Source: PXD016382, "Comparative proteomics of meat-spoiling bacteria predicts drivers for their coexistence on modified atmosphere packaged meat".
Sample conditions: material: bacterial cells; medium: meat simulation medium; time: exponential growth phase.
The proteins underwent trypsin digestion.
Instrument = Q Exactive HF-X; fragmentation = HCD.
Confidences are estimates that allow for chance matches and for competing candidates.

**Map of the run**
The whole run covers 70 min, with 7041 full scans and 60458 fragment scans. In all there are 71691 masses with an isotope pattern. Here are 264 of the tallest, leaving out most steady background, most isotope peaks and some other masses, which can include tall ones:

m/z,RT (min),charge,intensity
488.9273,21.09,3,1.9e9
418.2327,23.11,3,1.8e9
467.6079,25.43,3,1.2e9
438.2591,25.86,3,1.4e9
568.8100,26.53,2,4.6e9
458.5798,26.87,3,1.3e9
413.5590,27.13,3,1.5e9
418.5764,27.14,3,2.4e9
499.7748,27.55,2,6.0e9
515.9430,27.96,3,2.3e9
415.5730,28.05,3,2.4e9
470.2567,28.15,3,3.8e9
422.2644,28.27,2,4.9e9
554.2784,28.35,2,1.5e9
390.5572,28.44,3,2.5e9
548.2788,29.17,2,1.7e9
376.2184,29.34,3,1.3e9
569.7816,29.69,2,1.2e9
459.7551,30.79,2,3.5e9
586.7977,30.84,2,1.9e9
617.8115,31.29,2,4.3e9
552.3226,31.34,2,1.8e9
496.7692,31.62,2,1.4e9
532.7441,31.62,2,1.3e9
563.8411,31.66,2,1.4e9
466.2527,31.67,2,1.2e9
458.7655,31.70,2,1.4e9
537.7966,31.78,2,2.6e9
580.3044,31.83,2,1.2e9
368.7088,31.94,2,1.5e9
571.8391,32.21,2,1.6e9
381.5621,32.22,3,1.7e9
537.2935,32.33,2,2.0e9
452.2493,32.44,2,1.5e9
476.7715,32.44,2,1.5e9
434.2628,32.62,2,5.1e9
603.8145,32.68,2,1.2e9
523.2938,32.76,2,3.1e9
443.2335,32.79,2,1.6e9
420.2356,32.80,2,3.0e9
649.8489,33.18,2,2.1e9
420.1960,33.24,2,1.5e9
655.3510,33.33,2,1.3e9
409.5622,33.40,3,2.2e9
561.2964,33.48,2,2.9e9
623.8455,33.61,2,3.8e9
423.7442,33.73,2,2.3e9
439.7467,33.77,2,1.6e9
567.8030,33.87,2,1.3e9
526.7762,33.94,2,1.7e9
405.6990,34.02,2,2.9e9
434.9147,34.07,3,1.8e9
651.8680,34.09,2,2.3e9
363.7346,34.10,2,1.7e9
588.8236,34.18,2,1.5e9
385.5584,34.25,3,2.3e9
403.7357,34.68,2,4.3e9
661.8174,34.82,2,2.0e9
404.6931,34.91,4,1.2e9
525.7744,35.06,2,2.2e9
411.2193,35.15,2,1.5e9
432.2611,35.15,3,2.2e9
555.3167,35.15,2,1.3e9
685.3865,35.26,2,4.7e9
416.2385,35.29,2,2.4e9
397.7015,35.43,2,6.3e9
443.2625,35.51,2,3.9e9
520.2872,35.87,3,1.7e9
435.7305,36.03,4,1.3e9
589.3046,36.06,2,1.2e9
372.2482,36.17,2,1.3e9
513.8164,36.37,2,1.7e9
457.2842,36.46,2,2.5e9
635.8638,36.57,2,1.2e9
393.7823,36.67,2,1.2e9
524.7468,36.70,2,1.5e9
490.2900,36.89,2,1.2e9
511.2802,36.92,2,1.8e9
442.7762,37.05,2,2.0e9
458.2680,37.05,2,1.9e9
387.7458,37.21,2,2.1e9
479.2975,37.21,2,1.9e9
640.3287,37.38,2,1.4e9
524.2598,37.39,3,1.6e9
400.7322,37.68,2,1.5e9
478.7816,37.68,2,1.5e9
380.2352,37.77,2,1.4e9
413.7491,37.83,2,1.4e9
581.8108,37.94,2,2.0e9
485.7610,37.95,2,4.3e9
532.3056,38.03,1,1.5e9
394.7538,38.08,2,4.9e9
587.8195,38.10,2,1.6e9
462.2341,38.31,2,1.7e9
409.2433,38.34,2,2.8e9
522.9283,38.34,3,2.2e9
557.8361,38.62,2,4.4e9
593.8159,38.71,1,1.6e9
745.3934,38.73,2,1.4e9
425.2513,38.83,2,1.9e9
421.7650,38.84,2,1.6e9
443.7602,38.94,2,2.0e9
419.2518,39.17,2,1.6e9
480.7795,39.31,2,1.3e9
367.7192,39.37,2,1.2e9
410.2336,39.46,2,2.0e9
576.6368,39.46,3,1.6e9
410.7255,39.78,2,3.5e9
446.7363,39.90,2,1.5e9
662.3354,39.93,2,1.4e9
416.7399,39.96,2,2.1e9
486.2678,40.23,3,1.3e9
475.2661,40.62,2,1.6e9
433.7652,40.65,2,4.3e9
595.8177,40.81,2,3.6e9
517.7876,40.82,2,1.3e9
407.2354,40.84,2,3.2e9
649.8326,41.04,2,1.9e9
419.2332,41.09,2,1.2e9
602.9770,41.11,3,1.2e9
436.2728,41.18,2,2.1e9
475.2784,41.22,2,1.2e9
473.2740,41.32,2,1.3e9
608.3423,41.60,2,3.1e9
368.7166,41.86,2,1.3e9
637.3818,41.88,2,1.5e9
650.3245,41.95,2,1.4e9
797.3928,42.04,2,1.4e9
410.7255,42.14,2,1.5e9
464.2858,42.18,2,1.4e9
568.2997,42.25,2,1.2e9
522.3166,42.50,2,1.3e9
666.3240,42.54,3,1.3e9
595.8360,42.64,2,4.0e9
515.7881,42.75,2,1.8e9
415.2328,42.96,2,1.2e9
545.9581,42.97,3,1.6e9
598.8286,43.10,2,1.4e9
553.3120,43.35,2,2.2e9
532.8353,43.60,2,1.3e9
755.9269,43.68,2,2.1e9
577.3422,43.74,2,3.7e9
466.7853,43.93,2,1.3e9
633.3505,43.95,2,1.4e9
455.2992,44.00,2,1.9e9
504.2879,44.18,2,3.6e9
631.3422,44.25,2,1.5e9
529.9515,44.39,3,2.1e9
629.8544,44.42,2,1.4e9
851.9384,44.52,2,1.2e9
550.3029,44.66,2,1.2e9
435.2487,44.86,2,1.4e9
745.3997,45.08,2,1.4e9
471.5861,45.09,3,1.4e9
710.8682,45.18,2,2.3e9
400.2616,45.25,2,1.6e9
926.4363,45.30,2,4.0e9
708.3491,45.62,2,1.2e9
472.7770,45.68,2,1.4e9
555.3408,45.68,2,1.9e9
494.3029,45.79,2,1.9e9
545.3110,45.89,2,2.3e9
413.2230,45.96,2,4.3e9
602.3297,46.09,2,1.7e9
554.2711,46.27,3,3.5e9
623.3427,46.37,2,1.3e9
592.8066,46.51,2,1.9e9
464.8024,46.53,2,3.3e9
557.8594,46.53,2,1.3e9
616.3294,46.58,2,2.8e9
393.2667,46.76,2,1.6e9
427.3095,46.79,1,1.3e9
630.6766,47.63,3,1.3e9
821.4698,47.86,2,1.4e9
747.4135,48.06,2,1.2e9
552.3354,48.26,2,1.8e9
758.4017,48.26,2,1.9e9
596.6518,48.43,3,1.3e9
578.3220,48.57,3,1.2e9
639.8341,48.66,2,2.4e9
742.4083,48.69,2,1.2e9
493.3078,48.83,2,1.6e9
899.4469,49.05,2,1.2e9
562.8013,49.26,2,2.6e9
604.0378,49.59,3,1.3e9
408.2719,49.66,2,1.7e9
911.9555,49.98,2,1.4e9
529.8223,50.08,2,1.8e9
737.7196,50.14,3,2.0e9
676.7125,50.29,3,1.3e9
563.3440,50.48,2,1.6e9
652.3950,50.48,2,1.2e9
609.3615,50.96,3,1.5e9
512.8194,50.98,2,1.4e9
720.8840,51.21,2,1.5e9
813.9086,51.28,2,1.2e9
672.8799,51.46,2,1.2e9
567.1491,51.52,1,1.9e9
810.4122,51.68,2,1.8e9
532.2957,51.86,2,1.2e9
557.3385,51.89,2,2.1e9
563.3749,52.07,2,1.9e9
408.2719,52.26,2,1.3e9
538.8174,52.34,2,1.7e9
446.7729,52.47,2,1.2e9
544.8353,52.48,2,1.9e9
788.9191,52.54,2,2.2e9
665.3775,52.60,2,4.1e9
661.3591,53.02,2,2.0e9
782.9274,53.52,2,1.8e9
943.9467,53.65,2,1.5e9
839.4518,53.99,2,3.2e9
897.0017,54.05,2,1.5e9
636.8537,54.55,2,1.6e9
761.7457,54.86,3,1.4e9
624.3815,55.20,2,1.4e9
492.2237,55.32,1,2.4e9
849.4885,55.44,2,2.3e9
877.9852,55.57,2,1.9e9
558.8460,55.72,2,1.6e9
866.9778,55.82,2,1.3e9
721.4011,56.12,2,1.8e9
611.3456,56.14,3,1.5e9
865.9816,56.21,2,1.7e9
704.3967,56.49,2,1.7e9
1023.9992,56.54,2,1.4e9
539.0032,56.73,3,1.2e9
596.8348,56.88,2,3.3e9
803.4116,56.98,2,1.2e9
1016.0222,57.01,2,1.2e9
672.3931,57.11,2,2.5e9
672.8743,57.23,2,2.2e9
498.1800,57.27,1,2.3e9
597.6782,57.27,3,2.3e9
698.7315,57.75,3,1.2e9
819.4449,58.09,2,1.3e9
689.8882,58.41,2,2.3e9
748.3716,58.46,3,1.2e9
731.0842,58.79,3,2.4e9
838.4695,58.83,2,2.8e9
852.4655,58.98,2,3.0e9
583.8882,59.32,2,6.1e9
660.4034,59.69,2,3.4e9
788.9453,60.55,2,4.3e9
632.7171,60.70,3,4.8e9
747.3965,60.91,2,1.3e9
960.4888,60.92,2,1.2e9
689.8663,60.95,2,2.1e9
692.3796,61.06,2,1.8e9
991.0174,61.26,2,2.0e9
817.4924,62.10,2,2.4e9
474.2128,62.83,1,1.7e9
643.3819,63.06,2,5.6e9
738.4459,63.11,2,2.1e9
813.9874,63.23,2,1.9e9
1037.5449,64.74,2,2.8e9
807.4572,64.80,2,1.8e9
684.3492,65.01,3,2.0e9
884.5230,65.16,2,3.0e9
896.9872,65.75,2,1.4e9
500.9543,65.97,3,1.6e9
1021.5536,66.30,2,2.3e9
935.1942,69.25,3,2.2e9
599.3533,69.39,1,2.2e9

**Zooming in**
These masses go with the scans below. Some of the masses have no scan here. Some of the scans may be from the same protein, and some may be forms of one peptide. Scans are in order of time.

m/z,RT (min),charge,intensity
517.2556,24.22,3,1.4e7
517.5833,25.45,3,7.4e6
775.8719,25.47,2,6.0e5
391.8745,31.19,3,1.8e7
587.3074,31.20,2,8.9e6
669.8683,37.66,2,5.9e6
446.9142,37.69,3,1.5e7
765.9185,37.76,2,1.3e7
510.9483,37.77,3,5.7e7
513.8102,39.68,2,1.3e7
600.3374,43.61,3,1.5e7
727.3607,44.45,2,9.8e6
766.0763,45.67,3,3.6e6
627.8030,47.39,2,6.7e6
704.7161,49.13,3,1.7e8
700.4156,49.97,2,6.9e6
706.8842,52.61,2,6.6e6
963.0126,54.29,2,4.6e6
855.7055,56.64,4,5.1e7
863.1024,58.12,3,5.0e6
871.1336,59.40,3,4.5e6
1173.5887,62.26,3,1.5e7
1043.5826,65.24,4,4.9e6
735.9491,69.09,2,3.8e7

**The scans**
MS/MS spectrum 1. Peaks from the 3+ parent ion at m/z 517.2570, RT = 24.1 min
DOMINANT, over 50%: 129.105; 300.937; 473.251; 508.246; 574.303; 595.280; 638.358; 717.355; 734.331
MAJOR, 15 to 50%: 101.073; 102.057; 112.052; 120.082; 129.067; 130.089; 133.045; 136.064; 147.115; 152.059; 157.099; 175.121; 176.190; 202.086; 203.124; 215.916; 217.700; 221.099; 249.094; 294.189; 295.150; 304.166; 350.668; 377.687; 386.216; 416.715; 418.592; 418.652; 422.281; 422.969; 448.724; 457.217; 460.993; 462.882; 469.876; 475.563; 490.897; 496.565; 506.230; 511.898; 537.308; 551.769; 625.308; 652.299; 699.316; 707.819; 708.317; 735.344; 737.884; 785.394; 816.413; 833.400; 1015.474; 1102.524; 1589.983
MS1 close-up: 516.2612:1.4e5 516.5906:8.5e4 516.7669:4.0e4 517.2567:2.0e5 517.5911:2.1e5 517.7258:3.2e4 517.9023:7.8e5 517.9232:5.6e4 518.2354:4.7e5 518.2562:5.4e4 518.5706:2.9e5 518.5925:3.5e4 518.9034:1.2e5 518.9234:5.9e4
Peak labels:
y1	175.121
y3	386.216
y4	473.251
y5	574.303
y6	734.331
y7	833.400
b5^2	295.150
b6	717.355
b7	816.413
b6-NH3^2	350.668
immonium Q	101.073
immonium F	120.082
immonium C(cam)	133.045
Candidates:
- FRNNGQVC[+57.0215]TSPNR, 0.99
From: Glutarate-semialdehyde dehydrogenase DavD (Ortholog succinate-semialdehyde dehydrogenase, gene gabD) (davD, A0A2X0R7P5)

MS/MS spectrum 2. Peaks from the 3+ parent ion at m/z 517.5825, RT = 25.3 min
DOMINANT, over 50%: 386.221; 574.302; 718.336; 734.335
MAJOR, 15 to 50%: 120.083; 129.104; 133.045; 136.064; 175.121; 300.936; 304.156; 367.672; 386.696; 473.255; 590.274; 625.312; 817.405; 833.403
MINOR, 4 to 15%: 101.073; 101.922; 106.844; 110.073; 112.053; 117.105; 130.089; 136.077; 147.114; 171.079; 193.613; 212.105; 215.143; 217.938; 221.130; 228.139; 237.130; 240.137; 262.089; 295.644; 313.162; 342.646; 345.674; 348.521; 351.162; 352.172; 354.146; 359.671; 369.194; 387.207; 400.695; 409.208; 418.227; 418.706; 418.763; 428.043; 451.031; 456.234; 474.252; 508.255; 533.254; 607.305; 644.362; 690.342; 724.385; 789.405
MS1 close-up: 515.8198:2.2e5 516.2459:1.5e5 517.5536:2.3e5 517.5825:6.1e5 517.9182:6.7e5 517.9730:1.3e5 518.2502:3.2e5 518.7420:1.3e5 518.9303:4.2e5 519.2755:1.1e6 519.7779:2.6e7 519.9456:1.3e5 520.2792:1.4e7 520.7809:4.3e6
Compared with scan 1, this peptide measures about 0.98 Da heavier. The peaks in common include that scan's y1, y3, y4, y5, y6 and y7. Moved by the same mass, divided by the ion's charge: scan 1's b5^2 to 295.644, b6 to 718.336, b7 to 817.405.
Peak labels:
y1	175.121
y3	386.221
y3^2	193.613
y4	473.255
y4^2	237.130
y5	574.302
y6	734.335
y6^2	367.672
y7	833.403
b3	418.227
b4	533.254
b5	590.274
b5^2	295.644
b6	718.336
b6^2	359.671
b7	817.405
b7^2	409.208
y3-NH3	369.194
y4-NH3	456.234
b6-NH3^2	351.162
b7-NH3^2	400.695
a6	690.342
a7	789.405
PN internal	212.105
QV internal	228.139
C[+57.0215]T internal	262.089
immonium Q	101.073
immonium F	120.083
immonium C(cam)	133.045
Candidates:
- FRNN[+0.9840]GQVC[+57.0215]TSPNR, 0.90
- FRN[+0.9840]NGQVC[+57.0215]TSPNR, 0.05
The site of the modification is ambiguous.
From: Glutarate-semialdehyde dehydrogenase DavD (Ortholog succinate-semialdehyde dehydrogenase, gene gabD) (davD, A0A2X0R7P5)

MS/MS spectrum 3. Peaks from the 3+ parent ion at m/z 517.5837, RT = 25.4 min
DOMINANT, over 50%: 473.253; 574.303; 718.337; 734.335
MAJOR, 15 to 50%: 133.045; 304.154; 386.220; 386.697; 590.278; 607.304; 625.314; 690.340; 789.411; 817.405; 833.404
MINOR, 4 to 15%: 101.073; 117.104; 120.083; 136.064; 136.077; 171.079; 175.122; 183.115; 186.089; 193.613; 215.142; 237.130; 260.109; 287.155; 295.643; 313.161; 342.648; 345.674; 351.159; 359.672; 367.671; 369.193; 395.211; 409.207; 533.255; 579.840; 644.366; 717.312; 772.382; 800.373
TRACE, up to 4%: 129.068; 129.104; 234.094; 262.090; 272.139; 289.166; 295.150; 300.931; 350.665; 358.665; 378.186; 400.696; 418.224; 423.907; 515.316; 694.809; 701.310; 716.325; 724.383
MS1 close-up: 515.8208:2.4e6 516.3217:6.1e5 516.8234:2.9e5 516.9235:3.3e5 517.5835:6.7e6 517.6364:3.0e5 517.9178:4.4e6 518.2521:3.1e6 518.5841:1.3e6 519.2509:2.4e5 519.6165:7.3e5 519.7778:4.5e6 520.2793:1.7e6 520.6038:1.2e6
The same precursor as scan 2 and at about the same time. Shared peaks include scan 2's y3, y3^2, y4, y4^2, y5, y6, y6^2 and y7.
Peak labels:
y1	175.122
y2	289.166
y3	386.220
y3^2	193.613
y4	473.253
y4^2	237.130
y5	574.303
y6	734.335
y6^2	367.671
y7	833.404
b3	418.224
b4	533.255
b5	590.278
b5^2	295.643
b6	718.337
b6^2	359.672
b7	817.405
b7^2	409.207
y2-NH3	272.139
y3-NH3	369.193
y6-H2O	716.325
y6-NH3	717.312
y6-H2O^2	358.665
b2-NH3	287.155
b6-NH3	701.310
b6-H2O^2	350.665
b6-NH3^2	351.159
b7-NH3	800.373
b7-NH3^2	400.696
a6	690.340
a7	789.411
GQ internal	186.089
C[+57.0215]T-CO internal	234.094
VC[+57.0215] internal	260.109
C[+57.0215]T internal	262.090
immonium Q	101.073
immonium F	120.083
immonium C(cam)	133.045
Candidates:
- FRNN[+0.9840]GQVC[+57.0215]TSPNR, 0.95
From: Glutarate-semialdehyde dehydrogenase DavD (Ortholog succinate-semialdehyde dehydrogenase, gene gabD) (davD, A0A2X0R7P5)

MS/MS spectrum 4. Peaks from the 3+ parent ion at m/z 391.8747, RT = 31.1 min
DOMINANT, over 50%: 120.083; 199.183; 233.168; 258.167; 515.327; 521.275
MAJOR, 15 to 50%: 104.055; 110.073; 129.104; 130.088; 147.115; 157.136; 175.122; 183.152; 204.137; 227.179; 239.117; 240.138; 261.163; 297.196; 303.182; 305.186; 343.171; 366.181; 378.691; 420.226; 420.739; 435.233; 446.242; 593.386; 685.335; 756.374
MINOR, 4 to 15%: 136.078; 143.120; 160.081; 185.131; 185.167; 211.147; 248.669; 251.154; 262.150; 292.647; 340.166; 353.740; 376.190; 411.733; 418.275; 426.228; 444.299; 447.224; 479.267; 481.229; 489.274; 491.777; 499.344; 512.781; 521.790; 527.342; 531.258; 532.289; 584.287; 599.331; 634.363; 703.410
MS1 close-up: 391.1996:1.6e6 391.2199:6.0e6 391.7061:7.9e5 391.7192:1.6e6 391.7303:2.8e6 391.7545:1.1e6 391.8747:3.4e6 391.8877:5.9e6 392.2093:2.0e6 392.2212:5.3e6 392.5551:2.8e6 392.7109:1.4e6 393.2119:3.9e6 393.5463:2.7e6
Peak labels:
y1	147.115
y3	376.190
y4	489.274
y6	703.410
y7^2	420.739
y9^2	521.790
b6	685.335
b6^2	343.171
y1-H2O	129.104
y1-NH3	130.088
y7-H2O^2	411.733
y9-H2O^2	512.781
immonium M	104.055
immonium H	110.073
Candidates:
- MTTHTLINDK, 0.99
From: Aldose 1-epimerase family protein (CNY62_12145, A0A291KIQ8)

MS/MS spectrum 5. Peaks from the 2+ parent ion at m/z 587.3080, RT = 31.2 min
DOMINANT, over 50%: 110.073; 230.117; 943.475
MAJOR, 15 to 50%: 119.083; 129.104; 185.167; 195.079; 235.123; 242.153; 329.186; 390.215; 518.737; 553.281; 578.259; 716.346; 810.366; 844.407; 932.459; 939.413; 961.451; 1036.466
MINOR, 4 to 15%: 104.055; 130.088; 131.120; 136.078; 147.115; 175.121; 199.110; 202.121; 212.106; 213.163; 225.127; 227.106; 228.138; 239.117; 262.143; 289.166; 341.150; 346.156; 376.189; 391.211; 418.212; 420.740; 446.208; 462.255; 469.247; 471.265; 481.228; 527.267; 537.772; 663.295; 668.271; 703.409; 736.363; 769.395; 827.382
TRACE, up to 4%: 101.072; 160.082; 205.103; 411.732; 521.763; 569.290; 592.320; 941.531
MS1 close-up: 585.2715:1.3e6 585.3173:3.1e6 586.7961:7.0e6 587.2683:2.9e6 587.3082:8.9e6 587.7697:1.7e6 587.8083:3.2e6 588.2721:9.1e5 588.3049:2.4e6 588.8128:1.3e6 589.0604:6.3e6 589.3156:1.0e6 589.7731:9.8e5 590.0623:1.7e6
The same neutral mass as scan 4, at another charge and at about the same time. Shared peaks include that scan's y1, y3, y6 and y7^2.
Peak labels:
y1	147.115
y2	262.143
y3	376.189
y6	703.409
y7^2	420.740
y8^2	471.265
y1-H2O	129.104
y1-NH3	130.088
y7-H2O^2	411.732
y8-H2O^2	462.255
a2	205.103
immonium M	104.055
immonium H	110.073
Candidates:
- MTTHTLINDK, 0.90
From: Aldose 1-epimerase family protein (CNY62_12145, A0A291KIQ8)
Apparently also in the isolation window: TQVQYYGTGR, 2+, precursor 586.80. Ions: y1 175.121, b2 230.117, b3 329.186, y4 390.215, y5 553.281, y6 716.346, y7 844.407, y8 943.475

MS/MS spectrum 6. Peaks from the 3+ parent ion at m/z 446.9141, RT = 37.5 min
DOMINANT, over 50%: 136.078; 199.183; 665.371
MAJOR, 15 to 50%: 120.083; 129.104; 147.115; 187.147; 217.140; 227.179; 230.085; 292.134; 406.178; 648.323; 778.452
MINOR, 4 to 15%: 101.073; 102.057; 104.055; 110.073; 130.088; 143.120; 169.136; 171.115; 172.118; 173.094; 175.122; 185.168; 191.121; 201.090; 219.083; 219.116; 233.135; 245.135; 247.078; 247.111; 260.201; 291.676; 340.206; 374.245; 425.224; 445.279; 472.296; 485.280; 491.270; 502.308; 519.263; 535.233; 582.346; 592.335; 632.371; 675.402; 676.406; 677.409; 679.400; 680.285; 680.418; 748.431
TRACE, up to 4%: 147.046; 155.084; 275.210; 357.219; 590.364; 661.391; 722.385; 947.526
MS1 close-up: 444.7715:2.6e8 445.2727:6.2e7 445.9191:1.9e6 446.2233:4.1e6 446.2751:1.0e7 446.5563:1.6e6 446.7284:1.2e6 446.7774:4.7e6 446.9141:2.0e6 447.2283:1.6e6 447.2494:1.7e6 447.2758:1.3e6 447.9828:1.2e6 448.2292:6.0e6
Peak labels:
y1	147.115
y2	275.210
y5	590.364
y6	661.391
y7	748.431
y9	947.526
b2	245.135
y1-H2O	129.104
y1-NH3	130.088
a2	217.140
immonium Q	101.073
immonium M	104.055
immonium F	120.083
Candidates:
- MLFAQSADTVKK, 0.99
From: Glutarate-semialdehyde dehydrogenase DavD (Ortholog succinate-semialdehyde dehydrogenase, gene gabD) (davD, A0A2X0R7P5)

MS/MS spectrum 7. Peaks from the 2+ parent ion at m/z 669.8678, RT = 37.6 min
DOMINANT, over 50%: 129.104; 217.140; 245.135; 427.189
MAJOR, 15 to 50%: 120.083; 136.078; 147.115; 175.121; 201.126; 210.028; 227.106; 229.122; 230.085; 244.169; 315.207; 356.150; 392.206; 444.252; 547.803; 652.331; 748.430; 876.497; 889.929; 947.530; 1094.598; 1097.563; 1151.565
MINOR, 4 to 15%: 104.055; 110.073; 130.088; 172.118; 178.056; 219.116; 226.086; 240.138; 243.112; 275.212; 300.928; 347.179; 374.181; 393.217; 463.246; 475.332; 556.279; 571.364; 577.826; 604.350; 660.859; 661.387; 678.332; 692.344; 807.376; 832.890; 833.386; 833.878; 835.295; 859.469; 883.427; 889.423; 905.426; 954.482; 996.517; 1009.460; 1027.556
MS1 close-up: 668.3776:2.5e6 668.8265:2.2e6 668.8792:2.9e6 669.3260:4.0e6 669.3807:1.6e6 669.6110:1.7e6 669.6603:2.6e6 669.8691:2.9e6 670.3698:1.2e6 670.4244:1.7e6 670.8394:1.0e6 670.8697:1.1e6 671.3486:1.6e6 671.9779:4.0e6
Same neutral mass as scan 6, in a different charge state and at about the same time. The peaks in common include scan 6's b2, y1, y2, y7 and y9.
Peak labels:
y1	147.115
y2	275.212
y4	475.332
y7	748.430
y8	876.497
y9	947.530
y10	1094.598
y10^2	547.803
y11^2	604.350
b2	245.135
b3	392.206
b4	463.246
b6	678.332
y1-H2O	129.104
y1-NH3	130.088
y8-NH3	859.469
a2	217.140
prec-H2O^2	660.859
FAQ internal	347.179
DTVK internal	444.252
immonium M	104.055
immonium F	120.083
Candidates:
- MLFAQSADTVKK, 0.99
From: Glutarate-semialdehyde dehydrogenase DavD (Ortholog succinate-semialdehyde dehydrogenase, gene gabD) (davD, A0A2X0R7P5)

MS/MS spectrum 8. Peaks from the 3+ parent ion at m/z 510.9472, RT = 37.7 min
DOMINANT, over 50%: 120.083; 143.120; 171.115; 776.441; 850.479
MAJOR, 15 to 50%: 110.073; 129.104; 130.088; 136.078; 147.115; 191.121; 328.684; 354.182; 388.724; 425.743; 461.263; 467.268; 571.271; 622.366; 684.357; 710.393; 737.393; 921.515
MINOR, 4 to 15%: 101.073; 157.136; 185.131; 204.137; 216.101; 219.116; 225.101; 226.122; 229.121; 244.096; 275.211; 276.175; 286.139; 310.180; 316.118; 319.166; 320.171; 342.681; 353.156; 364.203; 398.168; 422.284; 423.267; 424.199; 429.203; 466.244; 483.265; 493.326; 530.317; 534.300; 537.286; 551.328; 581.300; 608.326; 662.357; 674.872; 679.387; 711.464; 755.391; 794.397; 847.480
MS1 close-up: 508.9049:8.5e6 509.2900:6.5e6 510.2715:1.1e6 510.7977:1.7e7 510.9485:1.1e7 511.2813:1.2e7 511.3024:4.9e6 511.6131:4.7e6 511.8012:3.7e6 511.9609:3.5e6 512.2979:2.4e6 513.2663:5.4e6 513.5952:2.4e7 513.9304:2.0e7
Peak labels:
y1	147.115
y2	310.180
y3	423.267
y4	551.328
y5	679.387
y6	776.441
y6^2	388.724
y7	847.480
b2	219.116
b5	571.271
b5^2	286.139
b6	684.357
b6^2	342.681
b7	755.391
y1-H2O	129.104
y1-NH3	130.088
y4-NH3	534.300
y5-NH3	662.357
a2	191.121
PQQ internal	354.182
ASHQ internal	424.199
SHQL internal	466.244
PQQI internal	467.268
immonium Q	101.073
immonium H	110.073
immonium F	120.083
immonium Y	136.078
Candidates:
- FASHQLAPQQIYK, 0.99
From: Aldose 1-epimerase family protein (CNY62_12145, A0A291KIQ8)
Apparently also in the isolation window: VALDEAFKK, 2+, precursor 510.80. Ions: b2 171.115, y2 275.211, y3 422.284, y5 622.366, y6 737.393, y7 850.479, y8 921.515

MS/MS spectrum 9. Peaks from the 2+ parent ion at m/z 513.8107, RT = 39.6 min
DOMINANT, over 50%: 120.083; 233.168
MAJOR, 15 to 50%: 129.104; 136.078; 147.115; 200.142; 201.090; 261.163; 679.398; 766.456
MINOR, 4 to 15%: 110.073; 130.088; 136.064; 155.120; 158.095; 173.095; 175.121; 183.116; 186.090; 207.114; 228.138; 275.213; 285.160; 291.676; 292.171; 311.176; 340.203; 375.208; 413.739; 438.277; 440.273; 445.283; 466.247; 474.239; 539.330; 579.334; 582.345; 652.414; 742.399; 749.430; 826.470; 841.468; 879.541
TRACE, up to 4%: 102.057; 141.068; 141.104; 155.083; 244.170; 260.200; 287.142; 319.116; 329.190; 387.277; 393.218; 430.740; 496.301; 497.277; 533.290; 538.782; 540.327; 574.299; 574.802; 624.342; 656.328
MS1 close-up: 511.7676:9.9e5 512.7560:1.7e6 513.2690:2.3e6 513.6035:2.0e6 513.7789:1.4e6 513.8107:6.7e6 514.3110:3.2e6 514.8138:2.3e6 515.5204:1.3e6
Peak labels:
y1	147.115
y2	275.213
y3	438.277
y4	539.330
y5	652.414
y6	766.456
y7	879.541
y7^2	440.273
b2	261.163
b3	375.208
y1-H2O	129.104
y1-NH3	130.088
y6-NH3	749.430
a2	233.168
LN-CO internal	200.142
LN internal	228.138
YK internal	292.171
NIT-H2O internal	311.176
NIT internal	329.190
TYK internal	393.218
immonium F	120.083
immonium Y	136.078
Candidates:
- FLNITYKK, 0.99
From: Glutarate-semialdehyde dehydrogenase DavD (Ortholog succinate-semialdehyde dehydrogenase, gene gabD) (davD, A0A2X0R7P5)
Apparently also in the isolation window: NAVYIGAYR, 2+, precursor 513.78. Ions: y1 175.121, b2 186.090, b3 285.160, y4 466.247, y5 579.334, y6 742.399, y7 841.468

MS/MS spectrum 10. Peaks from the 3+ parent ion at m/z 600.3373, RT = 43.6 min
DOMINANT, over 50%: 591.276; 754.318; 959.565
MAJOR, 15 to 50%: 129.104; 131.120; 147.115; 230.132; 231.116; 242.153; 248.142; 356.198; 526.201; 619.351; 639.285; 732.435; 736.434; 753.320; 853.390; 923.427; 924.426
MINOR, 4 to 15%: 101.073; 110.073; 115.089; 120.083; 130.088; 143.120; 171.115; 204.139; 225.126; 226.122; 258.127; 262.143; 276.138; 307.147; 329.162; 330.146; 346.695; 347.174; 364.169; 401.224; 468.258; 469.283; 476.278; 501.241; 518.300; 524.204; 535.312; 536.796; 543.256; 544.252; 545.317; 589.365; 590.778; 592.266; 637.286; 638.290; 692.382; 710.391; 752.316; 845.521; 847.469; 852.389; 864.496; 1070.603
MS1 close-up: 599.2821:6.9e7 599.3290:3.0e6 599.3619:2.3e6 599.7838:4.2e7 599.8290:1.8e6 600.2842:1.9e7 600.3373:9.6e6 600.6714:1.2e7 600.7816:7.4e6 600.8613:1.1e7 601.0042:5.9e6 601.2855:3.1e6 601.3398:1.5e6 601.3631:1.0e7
Peak labels:
y1	147.115
y2	262.143
y4	476.278
y5	589.365
y6	736.434
y7	864.496
b6	710.391
b8^2	468.258
y1-H2O	129.104
y1-NH3	130.088
y4-NH3^2	230.132
y7-NH3	847.469
y9-NH3^2	536.796
b6-H2O	692.382
b6-H2O^2	346.695
immonium Q	101.073
immonium H	110.073
immonium F	120.083
Candidates:
- HKLTETPQQFITLDK, 0.99
From: Aldose 1-epimerase family protein (CNY62_12145, A0A291KIQ8)
Apparently also in the isolation window: IQNILTTNVGK, 2+, precursor 600.86. Ions: y2 204.139, b2 242.153, b3 356.198, b4 469.283, y5 518.300, y6 619.351, y7 732.435, y8 845.521, y9 959.565

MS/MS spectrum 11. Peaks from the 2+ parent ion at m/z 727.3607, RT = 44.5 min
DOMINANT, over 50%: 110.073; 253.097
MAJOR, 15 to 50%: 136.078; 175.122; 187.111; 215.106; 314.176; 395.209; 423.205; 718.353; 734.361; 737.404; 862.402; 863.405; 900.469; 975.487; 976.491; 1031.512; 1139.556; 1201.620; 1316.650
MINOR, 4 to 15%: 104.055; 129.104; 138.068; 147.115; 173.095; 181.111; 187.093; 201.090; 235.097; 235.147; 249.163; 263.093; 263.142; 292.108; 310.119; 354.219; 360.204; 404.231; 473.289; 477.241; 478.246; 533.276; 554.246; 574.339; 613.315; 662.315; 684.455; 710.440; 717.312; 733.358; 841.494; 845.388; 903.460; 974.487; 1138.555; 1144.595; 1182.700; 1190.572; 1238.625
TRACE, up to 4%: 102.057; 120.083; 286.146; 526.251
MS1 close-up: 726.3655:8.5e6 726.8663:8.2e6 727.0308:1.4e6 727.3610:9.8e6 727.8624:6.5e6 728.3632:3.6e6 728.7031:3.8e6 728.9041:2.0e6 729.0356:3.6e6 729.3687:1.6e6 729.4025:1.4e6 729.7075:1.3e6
Peak labels:
y1	175.122
y3	360.204
y4	473.289
y5	574.339
y6	737.404
y7	900.469
y8	1031.512
y9	1144.595
y10	1201.620
y11	1316.650
b2	253.097
b3	310.119
b4	423.205
b5	554.246
b6	717.312
b3-H2O	292.108
a4	395.209
a5	526.251
prec-H2O^2	718.353
DGL internal	286.146
immonium M	104.055
immonium H	110.073
immonium Y	136.078
Candidates:
- HDGLMYYTIGQR, 0.99
From: tRNA-specific 2-thiouridylase MnmA (mnmA, A0A1D2KJ03)
Apparently also in the isolation window: DVVYIEAEESAAR, 2+, precursor 726.36. Ions: b2 215.106, b3 314.176, y4 404.231, b4 477.241, y5 533.276, y6 662.315, y7 733.358, y8 862.402, y9 975.487, y10 1138.555

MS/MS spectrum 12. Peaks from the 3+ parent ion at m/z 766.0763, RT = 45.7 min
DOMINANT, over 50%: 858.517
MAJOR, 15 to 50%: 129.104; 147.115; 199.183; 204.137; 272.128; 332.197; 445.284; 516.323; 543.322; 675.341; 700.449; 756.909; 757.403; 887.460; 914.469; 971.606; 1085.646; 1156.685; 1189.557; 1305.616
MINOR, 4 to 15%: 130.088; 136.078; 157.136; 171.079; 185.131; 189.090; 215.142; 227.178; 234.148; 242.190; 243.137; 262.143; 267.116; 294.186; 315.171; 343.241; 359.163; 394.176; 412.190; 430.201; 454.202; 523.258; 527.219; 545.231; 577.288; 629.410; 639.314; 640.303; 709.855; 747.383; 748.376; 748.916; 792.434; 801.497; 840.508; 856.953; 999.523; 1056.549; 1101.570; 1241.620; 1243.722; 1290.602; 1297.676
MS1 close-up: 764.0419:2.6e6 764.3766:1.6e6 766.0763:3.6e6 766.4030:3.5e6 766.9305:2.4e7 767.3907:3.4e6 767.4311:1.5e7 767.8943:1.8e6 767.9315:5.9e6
Peak labels:
y1	147.115
y15^2	792.434
y16^2	856.953
y17^2	914.469
y19^2	999.523
y20^2	1056.549
b2	185.131
y1-H2O	129.104
y1-NH3	130.088
a2	157.136
Candidates:
- IANGLDENASAGPLIREDAIEK, 0.90
From: Glutarate-semialdehyde dehydrogenase DavD (Ortholog succinate-semialdehyde dehydrogenase, gene gabD) (davD, A0A2X0R7P5)
Apparently also in the isolation window: STTSANLGTALALQGK, 2+, precursor 766.93. Ions: b2 189.090, y2 204.137, y3 332.197, y4 445.284, y5 516.323, y6 629.410, b7 675.341, y7 700.449, y8 801.497, y9 858.517, y10 971.606, y11 1085.646, y12 1156.685, y13 1243.722

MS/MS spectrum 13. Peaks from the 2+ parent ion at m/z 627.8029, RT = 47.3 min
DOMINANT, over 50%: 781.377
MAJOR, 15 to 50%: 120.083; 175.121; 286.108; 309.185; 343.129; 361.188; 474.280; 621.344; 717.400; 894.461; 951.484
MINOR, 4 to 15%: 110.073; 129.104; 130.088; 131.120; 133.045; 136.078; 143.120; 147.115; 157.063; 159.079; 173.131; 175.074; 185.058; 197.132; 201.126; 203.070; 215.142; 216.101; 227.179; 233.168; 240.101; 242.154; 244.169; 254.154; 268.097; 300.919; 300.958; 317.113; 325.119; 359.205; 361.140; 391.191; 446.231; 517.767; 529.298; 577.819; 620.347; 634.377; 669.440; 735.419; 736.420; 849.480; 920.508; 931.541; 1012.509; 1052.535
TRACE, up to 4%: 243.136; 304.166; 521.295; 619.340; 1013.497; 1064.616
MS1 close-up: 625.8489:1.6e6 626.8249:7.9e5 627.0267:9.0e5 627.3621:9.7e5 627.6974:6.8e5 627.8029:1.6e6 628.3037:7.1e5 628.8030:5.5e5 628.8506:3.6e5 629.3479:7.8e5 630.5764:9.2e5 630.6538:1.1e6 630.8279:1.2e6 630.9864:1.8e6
Peak labels:
y1	175.121
y2	304.166
y3	361.188
y5	621.344
y6	781.377
y6^2	391.191
y7	894.461
y8	951.484
y9	1052.535
b2	203.070
b4	361.140
y9-H2O^2	517.767
b2-H2O	185.058
b3-H2O	286.108
b4-H2O	343.129
a2	175.074
TG internal	159.079
immonium F	120.083
immonium C(cam)	133.045
Candidates:
- DSTGIC[+57.0215]FIGER, 0.99
From: tRNA-specific 2-thiouridylase MnmA (mnmA, A0A1D2KJ03)
Apparently also in the isolation window: ALGHAAITLTNVPGSTLSR, 3+, precursor 627.03. Ions: b3 242.154, y6 620.347, b7 634.377, y7 717.400

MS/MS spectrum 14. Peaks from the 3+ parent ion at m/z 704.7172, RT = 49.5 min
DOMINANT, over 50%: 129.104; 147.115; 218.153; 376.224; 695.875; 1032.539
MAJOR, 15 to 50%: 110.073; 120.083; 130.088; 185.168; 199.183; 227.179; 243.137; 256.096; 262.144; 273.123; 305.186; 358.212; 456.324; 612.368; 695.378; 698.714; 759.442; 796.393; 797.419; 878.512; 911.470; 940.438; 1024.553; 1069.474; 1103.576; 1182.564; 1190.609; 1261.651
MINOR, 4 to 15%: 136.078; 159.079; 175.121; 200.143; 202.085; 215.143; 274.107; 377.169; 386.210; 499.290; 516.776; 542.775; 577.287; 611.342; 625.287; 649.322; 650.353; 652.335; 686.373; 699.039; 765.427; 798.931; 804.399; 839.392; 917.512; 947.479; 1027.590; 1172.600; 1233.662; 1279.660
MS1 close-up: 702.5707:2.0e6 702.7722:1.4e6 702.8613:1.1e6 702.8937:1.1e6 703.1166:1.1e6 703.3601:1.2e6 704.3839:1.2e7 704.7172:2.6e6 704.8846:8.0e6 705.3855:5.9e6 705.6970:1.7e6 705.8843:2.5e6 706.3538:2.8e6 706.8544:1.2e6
Peak labels: none made
Candidates: no reliable match

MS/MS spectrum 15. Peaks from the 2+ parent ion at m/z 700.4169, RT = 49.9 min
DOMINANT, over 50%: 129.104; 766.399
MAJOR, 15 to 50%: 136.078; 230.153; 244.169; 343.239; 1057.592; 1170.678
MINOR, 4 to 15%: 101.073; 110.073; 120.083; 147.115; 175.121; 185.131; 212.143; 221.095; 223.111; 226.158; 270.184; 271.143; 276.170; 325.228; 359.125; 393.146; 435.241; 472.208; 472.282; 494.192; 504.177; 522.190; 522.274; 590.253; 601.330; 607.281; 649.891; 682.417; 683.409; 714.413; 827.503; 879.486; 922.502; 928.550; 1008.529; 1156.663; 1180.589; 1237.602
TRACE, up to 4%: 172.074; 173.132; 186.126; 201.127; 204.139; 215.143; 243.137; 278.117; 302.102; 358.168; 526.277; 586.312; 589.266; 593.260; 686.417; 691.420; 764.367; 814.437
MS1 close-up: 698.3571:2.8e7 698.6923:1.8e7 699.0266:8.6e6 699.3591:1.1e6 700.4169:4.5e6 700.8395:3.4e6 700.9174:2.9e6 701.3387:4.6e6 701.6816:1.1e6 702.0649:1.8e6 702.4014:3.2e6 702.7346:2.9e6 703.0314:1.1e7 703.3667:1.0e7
Peak labels:
y1	147.115
y2	244.169
y5	601.330
y6	714.413
y7	827.503
y10	1170.678
y11^2	649.891
b2	230.153
b3	343.239
b4	472.282
b6	686.417
b8	928.550
b9	1057.592
b10	1156.663
y1-H2O	129.104
y2-H2O	226.158
b2-H2O	212.143
b3-H2O	325.228
EEV internal	358.168
Candidates:
- TKIETLIEEVPK, 0.99
From: Glutarate-semialdehyde dehydrogenase DavD (Ortholog succinate-semialdehyde dehydrogenase, gene gabD) (davD, A0A2X0R7P5)

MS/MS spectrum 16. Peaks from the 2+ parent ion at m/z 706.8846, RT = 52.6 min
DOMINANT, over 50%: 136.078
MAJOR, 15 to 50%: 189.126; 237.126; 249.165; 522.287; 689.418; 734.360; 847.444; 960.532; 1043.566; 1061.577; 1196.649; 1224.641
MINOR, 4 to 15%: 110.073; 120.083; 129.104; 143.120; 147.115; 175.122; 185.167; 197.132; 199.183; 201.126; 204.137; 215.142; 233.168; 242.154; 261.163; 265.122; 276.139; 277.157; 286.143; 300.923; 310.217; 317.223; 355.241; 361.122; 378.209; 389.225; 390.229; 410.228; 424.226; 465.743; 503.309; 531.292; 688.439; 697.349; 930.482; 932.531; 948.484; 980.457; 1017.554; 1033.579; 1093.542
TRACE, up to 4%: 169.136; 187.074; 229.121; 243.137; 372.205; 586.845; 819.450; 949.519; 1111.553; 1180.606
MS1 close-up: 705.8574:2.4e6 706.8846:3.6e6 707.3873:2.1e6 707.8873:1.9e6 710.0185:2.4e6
Peak labels:
y2	189.126
b2	277.157
b6	734.360
b7	847.444
b7^2	424.226
b8	960.532
b9	1061.577
b9^2	531.292
b10	1224.641
b9-H2O	1043.566
b9-H2O^2	522.287
a2	249.165
a7	819.450
a8	932.531
a9	1033.579
a10	1196.649
GE internal	187.074
IT-H2O internal	197.132
IT internal	215.142
TY-CO internal	237.126
EI internal	243.137
TY internal	265.122
ITY internal	378.209
immonium Y	136.078
Candidates:
- IYRDGEIITYLG, 0.99
From: tRNA-specific 2-thiouridylase MnmA (mnmA, A0A1D2KJ03)

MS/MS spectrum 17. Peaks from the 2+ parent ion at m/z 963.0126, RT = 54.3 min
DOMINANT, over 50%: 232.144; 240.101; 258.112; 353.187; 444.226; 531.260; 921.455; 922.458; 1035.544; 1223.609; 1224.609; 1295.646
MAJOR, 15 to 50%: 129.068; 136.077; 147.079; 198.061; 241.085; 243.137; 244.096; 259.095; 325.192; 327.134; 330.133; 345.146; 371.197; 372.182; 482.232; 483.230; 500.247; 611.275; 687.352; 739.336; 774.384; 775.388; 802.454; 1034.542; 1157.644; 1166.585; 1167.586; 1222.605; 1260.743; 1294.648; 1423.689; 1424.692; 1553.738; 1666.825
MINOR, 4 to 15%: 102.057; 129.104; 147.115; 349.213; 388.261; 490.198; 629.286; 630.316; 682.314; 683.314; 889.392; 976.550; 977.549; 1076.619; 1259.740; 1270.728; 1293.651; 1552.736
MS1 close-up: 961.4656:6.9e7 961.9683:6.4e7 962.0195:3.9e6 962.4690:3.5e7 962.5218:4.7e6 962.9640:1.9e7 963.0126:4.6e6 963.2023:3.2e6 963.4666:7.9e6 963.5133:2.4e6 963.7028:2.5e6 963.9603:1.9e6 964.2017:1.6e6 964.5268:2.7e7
Peak labels:
y1	147.115
y3	388.261
y7	802.454
y10	1157.644
y11	1270.728
b2	244.096
b3	345.146
y1-H2O	129.104
b3-H2O	327.134
b4-H2O	490.198
immonium Y	136.077
Candidates:
- DQTYFLNQLSQAQLQK, 0.90
From: tRNA-specific 2-thiouridylase MnmA (mnmA, A0A1D2KJ03)
Apparently also in the isolation window: EQLEEAGMIFSGVSPDGR, 2+, precursor 961.46. Ions: y2 232.144, b2 258.112, b3 371.197, y4 444.226, y5 531.260, b5 629.286, y7 687.352, y8 774.384, y9 921.455, y10 1034.542, y12 1222.605, y13 1293.651

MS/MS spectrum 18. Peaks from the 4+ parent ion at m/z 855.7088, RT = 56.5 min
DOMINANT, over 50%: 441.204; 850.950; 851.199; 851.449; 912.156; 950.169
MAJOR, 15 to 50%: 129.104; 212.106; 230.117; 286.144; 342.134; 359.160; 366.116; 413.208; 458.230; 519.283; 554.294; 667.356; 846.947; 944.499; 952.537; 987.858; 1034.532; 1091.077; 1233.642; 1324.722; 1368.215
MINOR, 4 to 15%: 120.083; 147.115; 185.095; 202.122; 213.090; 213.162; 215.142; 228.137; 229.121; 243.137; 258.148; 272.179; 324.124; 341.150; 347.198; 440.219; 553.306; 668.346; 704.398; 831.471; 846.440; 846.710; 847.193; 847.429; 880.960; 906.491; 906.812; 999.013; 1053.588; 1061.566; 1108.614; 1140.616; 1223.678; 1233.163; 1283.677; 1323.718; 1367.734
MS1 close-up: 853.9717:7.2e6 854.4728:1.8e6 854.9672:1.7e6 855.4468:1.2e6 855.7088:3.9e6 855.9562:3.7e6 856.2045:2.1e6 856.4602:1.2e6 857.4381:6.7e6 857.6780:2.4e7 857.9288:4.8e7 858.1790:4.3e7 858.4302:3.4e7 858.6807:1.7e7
Peak labels:
y1	147.115
y3	347.198
y5	519.283
y8	831.471
y10	1061.566
y17^2	880.960
y19^2	999.013
y20^2	1034.532
y21^2	1091.077
y22^2	1140.616
y24^2	1233.163
y25^2	1283.677
y27^2	1367.734
y27^3	912.156
y28^3	950.169
y29^3	987.858
b2	230.117
b3	359.160
b4	458.230
y1-H2O	129.104
y2-H2O	258.148
b2-H2O	212.106
b2-NH3	213.090
b3-H2O	341.150
b3-NH3	342.134
b4-H2O	440.219
b4-NH3	441.204
b5-H2O	553.306
b5-NH3	554.294
b6-H2O	667.356
a2	202.122
prec-H2O^4	850.950
prec-NH3^4	851.199
VI internal	213.162
IT internal	215.142
IN internal	228.137
EV internal	229.121
prec-NH3^4 isotope	851.449
Candidates:
- QTEVINPATGQVIAHVANAGEKETEQAITAAEK selected as M+1, 0.90
From: Glutarate-semialdehyde dehydrogenase DavD (Ortholog succinate-semialdehyde dehydrogenase, gene gabD) (davD, A0A2X0R7P5)

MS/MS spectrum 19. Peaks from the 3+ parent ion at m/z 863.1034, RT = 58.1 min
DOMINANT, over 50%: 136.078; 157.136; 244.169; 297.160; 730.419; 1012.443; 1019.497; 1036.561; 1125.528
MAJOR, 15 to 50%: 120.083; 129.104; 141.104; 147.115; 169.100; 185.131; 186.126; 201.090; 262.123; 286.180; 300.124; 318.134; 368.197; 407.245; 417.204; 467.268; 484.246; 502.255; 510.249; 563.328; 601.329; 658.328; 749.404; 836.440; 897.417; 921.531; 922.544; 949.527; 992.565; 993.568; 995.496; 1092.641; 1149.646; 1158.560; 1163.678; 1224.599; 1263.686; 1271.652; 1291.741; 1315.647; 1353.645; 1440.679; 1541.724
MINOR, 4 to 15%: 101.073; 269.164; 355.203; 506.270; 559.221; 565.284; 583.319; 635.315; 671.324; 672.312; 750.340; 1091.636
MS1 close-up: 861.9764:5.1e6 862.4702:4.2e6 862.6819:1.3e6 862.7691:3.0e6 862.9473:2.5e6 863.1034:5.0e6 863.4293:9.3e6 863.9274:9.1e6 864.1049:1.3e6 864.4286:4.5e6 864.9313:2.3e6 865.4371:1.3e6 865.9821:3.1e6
Peak labels:
y1	147.115
y10	1019.497
y10^2	510.249
y13	1315.647
y13^2	658.328
b2	262.123
b8	995.496
b9	1158.560
b10	1271.652
y1-H2O	129.104
y2-H2O	186.126
PAQ internal	297.160
STLD internal	417.204
PAQPGN internal	565.284
immonium Q	101.073
immonium F	120.083
immonium Y	136.078
Candidates:
- NFKEFLSEYLPAQPGNMSTLDGK selected as M+1, 0.90
From: tRNA-specific 2-thiouridylase MnmA (mnmA, A0A1D2KJ03)

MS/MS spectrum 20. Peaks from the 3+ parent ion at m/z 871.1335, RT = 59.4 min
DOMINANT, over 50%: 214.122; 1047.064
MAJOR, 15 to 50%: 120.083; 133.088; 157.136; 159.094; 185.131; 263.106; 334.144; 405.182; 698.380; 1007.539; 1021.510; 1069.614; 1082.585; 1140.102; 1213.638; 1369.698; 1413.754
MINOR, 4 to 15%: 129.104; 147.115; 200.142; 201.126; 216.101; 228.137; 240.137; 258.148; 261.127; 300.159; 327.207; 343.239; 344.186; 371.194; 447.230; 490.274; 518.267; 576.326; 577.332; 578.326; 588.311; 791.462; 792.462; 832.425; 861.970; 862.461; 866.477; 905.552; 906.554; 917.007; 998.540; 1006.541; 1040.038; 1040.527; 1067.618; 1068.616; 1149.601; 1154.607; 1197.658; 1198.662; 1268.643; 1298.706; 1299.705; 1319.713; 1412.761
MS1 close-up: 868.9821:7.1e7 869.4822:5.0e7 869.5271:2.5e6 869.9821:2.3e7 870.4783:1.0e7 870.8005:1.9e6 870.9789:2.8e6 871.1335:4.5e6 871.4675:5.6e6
Peak labels:
y9	1021.510
y10	1149.601
y12	1319.713
y16^2	866.477
y17^2	917.007
y18^2	998.540
y19^2	1047.064
y20^2	1082.585
y21^2	1140.102
y22^2	1213.638
b2	185.131
b4	447.230
b5	518.267
a2	157.136
a5	490.274
GEL internal	300.159
AFD internal	334.144
AFDA internal	405.182
immonium F	120.083
Candidates:
- LAFDAPYTGELLGLKGPYLEASER selected as M+1, 0.90
From: Aldose 1-epimerase family protein (CNY62_12145, A0A291KIQ8)

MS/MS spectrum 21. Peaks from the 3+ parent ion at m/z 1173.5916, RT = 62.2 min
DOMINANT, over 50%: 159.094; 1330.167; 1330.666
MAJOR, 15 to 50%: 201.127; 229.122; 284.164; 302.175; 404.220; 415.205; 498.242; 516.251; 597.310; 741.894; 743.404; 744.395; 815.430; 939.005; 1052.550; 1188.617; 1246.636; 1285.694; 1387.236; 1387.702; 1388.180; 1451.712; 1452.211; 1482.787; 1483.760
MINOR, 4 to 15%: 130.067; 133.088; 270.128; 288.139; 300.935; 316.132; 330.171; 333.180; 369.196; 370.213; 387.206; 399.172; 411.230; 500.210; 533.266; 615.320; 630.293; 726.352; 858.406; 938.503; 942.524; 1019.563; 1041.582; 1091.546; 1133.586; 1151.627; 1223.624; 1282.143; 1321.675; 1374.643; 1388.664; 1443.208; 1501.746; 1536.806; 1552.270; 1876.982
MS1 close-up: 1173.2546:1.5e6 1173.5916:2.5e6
Peak labels:
y3	333.180
y4	404.220
y5	533.266
y7	743.404
y11	1188.617
y12	1285.694
y15	1536.806
y25^2	1330.167
y27^2	1451.712
b2	229.122
b3	415.205
b4	516.251
b5	615.320
b7	858.406
y2-NH3^2	130.067
y25-NH3^2	1321.675
y27-NH3^2	1443.208
b4-H2O	498.242
b5-H2O	597.310
b6-H2O	726.352
b27-H2O^2	1483.760
a2	201.127
a3	387.206
WT-H2O internal	270.128
WT internal	288.139
EW internal	316.132
TVE internal	330.171
PLEA internal	411.230
immonium W	159.094
y25^2 isotope	1330.666
y27^2 isotope	1452.211
Candidates:
- VEWTVENPADTDLYFSIGGHPAFNIPLEAGEK selected as M+2, 0.70
- VEWTVEN[+0.9840]PADTDLYFSIGGHPAFNIPLEAGEK selected as M+1, 0.20
Deamidation and a 13C precursor both add about 1 Da.
From: Aldose 1-epimerase family protein (CNY62_12145, A0A291KIQ8)

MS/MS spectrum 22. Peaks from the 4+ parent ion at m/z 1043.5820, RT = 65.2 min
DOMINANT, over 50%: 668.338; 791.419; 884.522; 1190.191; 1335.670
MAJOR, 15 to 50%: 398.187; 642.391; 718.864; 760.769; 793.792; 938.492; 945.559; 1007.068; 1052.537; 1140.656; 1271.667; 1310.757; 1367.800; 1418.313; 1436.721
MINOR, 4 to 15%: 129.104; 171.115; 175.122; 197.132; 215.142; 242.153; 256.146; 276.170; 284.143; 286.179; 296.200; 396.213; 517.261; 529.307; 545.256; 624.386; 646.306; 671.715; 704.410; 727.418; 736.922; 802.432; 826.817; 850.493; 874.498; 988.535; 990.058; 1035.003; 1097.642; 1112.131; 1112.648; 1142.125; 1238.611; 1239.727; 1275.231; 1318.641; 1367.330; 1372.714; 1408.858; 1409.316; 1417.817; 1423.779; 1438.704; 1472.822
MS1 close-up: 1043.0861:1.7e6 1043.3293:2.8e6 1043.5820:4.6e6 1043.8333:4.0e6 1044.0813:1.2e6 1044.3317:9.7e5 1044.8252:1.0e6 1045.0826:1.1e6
Peak labels:
y1	175.122
y2	276.170
y7	791.419
y7^2	396.213
y8	938.492
y9	1052.537
y10	1238.611
y11	1335.670
y11^2	668.338
y12	1436.721
y12^2	718.864
b5	529.307
b6	642.391
b19^2	1007.068
b19^3	671.715
b21^2	1112.131
b22^2	1140.656
b22^3	760.769
b23^2	1190.191
b23^3	793.792
b24^2	1239.727
b24^3	826.817
b25^2	1275.231
b25^3	850.493
b26^2	1310.757
b28^2	1417.817
b28^3	945.559
y7-CH4SO	727.418
y9-CH4SO	988.535
y11-CH4SO	1271.667
y11-NH3	1318.641
y12-CH4SO	1372.714
b6-H2O	624.386
b28-NH3^2	1409.316
LG internal	171.115
TI-H2O internal	197.132
TI internal	215.142
VAA internal	242.153
PW-CO internal	256.146
PW internal	284.143
AIT internal	286.179
PWN internal	398.187
PWNF internal	545.256
b28^2 isotope	1418.313
Candidates:
- LKGETIPGPTGELLLVQHEPLGVVAAITPWNFPSAM[+15.9949]ITR selected as M+2, 0.85
From: Glutarate-semialdehyde dehydrogenase DavD (Ortholog succinate-semialdehyde dehydrogenase, gene gabD) (davD, A0A2X0R7P5)

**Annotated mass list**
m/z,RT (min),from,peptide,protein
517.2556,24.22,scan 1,FRNNGQVC[+57.0215]TSPNR,davD
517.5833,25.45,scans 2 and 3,FRNN[+0.9840]GQVC[+57.0215]TSPNR,davD
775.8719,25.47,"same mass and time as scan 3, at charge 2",FRNN[+0.9840]GQVC[+57.0215]TSPNR,davD
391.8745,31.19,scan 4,MTTHTLINDK,Aldose 1-epimerase family protein (A0A291KIQ8)
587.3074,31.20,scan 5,MTTHTLINDK,Aldose 1-epimerase family protein (A0A291KIQ8)
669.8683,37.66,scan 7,MLFAQSADTVKK,davD
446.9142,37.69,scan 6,MLFAQSADTVKK,davD
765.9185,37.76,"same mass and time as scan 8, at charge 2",FASHQLAPQQIYK,Aldose 1-epimerase family protein (A0A291KIQ8)
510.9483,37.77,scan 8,FASHQLAPQQIYK,Aldose 1-epimerase family protein (A0A291KIQ8)
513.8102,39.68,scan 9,FLNITYKK,davD
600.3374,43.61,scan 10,HKLTETPQQFITLDK,Aldose 1-epimerase family protein (A0A291KIQ8)
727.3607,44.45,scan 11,HDGLMYYTIGQR,mnmA
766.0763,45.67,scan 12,IANGLDENASAGPLIREDAIEK,davD
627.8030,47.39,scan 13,DSTGIC[+57.0215]FIGER,mnmA
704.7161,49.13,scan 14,no label,-
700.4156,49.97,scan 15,TKIETLIEEVPK,davD
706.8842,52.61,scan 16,IYRDGEIITYLG,mnmA
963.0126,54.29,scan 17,DQTYFLNQLSQAQLQK,mnmA
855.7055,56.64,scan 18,QTEVINPATGQVIAHVANAGEKETEQAITAAEK selected as M+1,davD
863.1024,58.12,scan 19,NFKEFLSEYLPAQPGNMSTLDGK selected as M+1,mnmA
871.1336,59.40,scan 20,LAFDAPYTGELLGLKGPYLEASER selected as M+1,Aldose 1-epimerase family protein (A0A291KIQ8)
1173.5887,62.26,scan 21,VEWTVENPADTDLYFSIGGHPAFNIPLEAGEK selected as M+2 (uncertain),Aldose 1-epimerase family protein (A0A291KIQ8)
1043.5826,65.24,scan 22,LKGETIPGPTGELLLVQHEPLGVVAAITPWNFPSAM[+15.9949]ITR selected as M+2,davD
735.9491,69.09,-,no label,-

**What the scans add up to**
- Scans 1, 2, 3, 6, 7, 9, 12, 15, 18 and 22: 7 peptides of Glutarate-semialdehyde dehydrogenase DavD (Ortholog succinate-semialdehyde dehydrogenase, gene gabD) (davD, A0A2X0R7P5). These scans cover residues 4-15, 31-63, 130-168, 243-254, 285-297, 321-342 and 484-491 of its 491 residues.
- Scans 4, 5, 8, 10, 20 and 21: 5 peptides of Aldose 1-epimerase family protein (CNY62_12145, A0A291KIQ8). These scans cover residues 109-118, 233-264, 270-308 and 379-391 of its 399 residues.
- Scans 11, 13, 16, 17 and 19: 5 peptides of tRNA-specific 2-thiouridylase MnmA (mnmA, A0A1D2KJ03). These scans cover residues 153-168, 197-230, 235-246 and 361-372 of its 372 residues.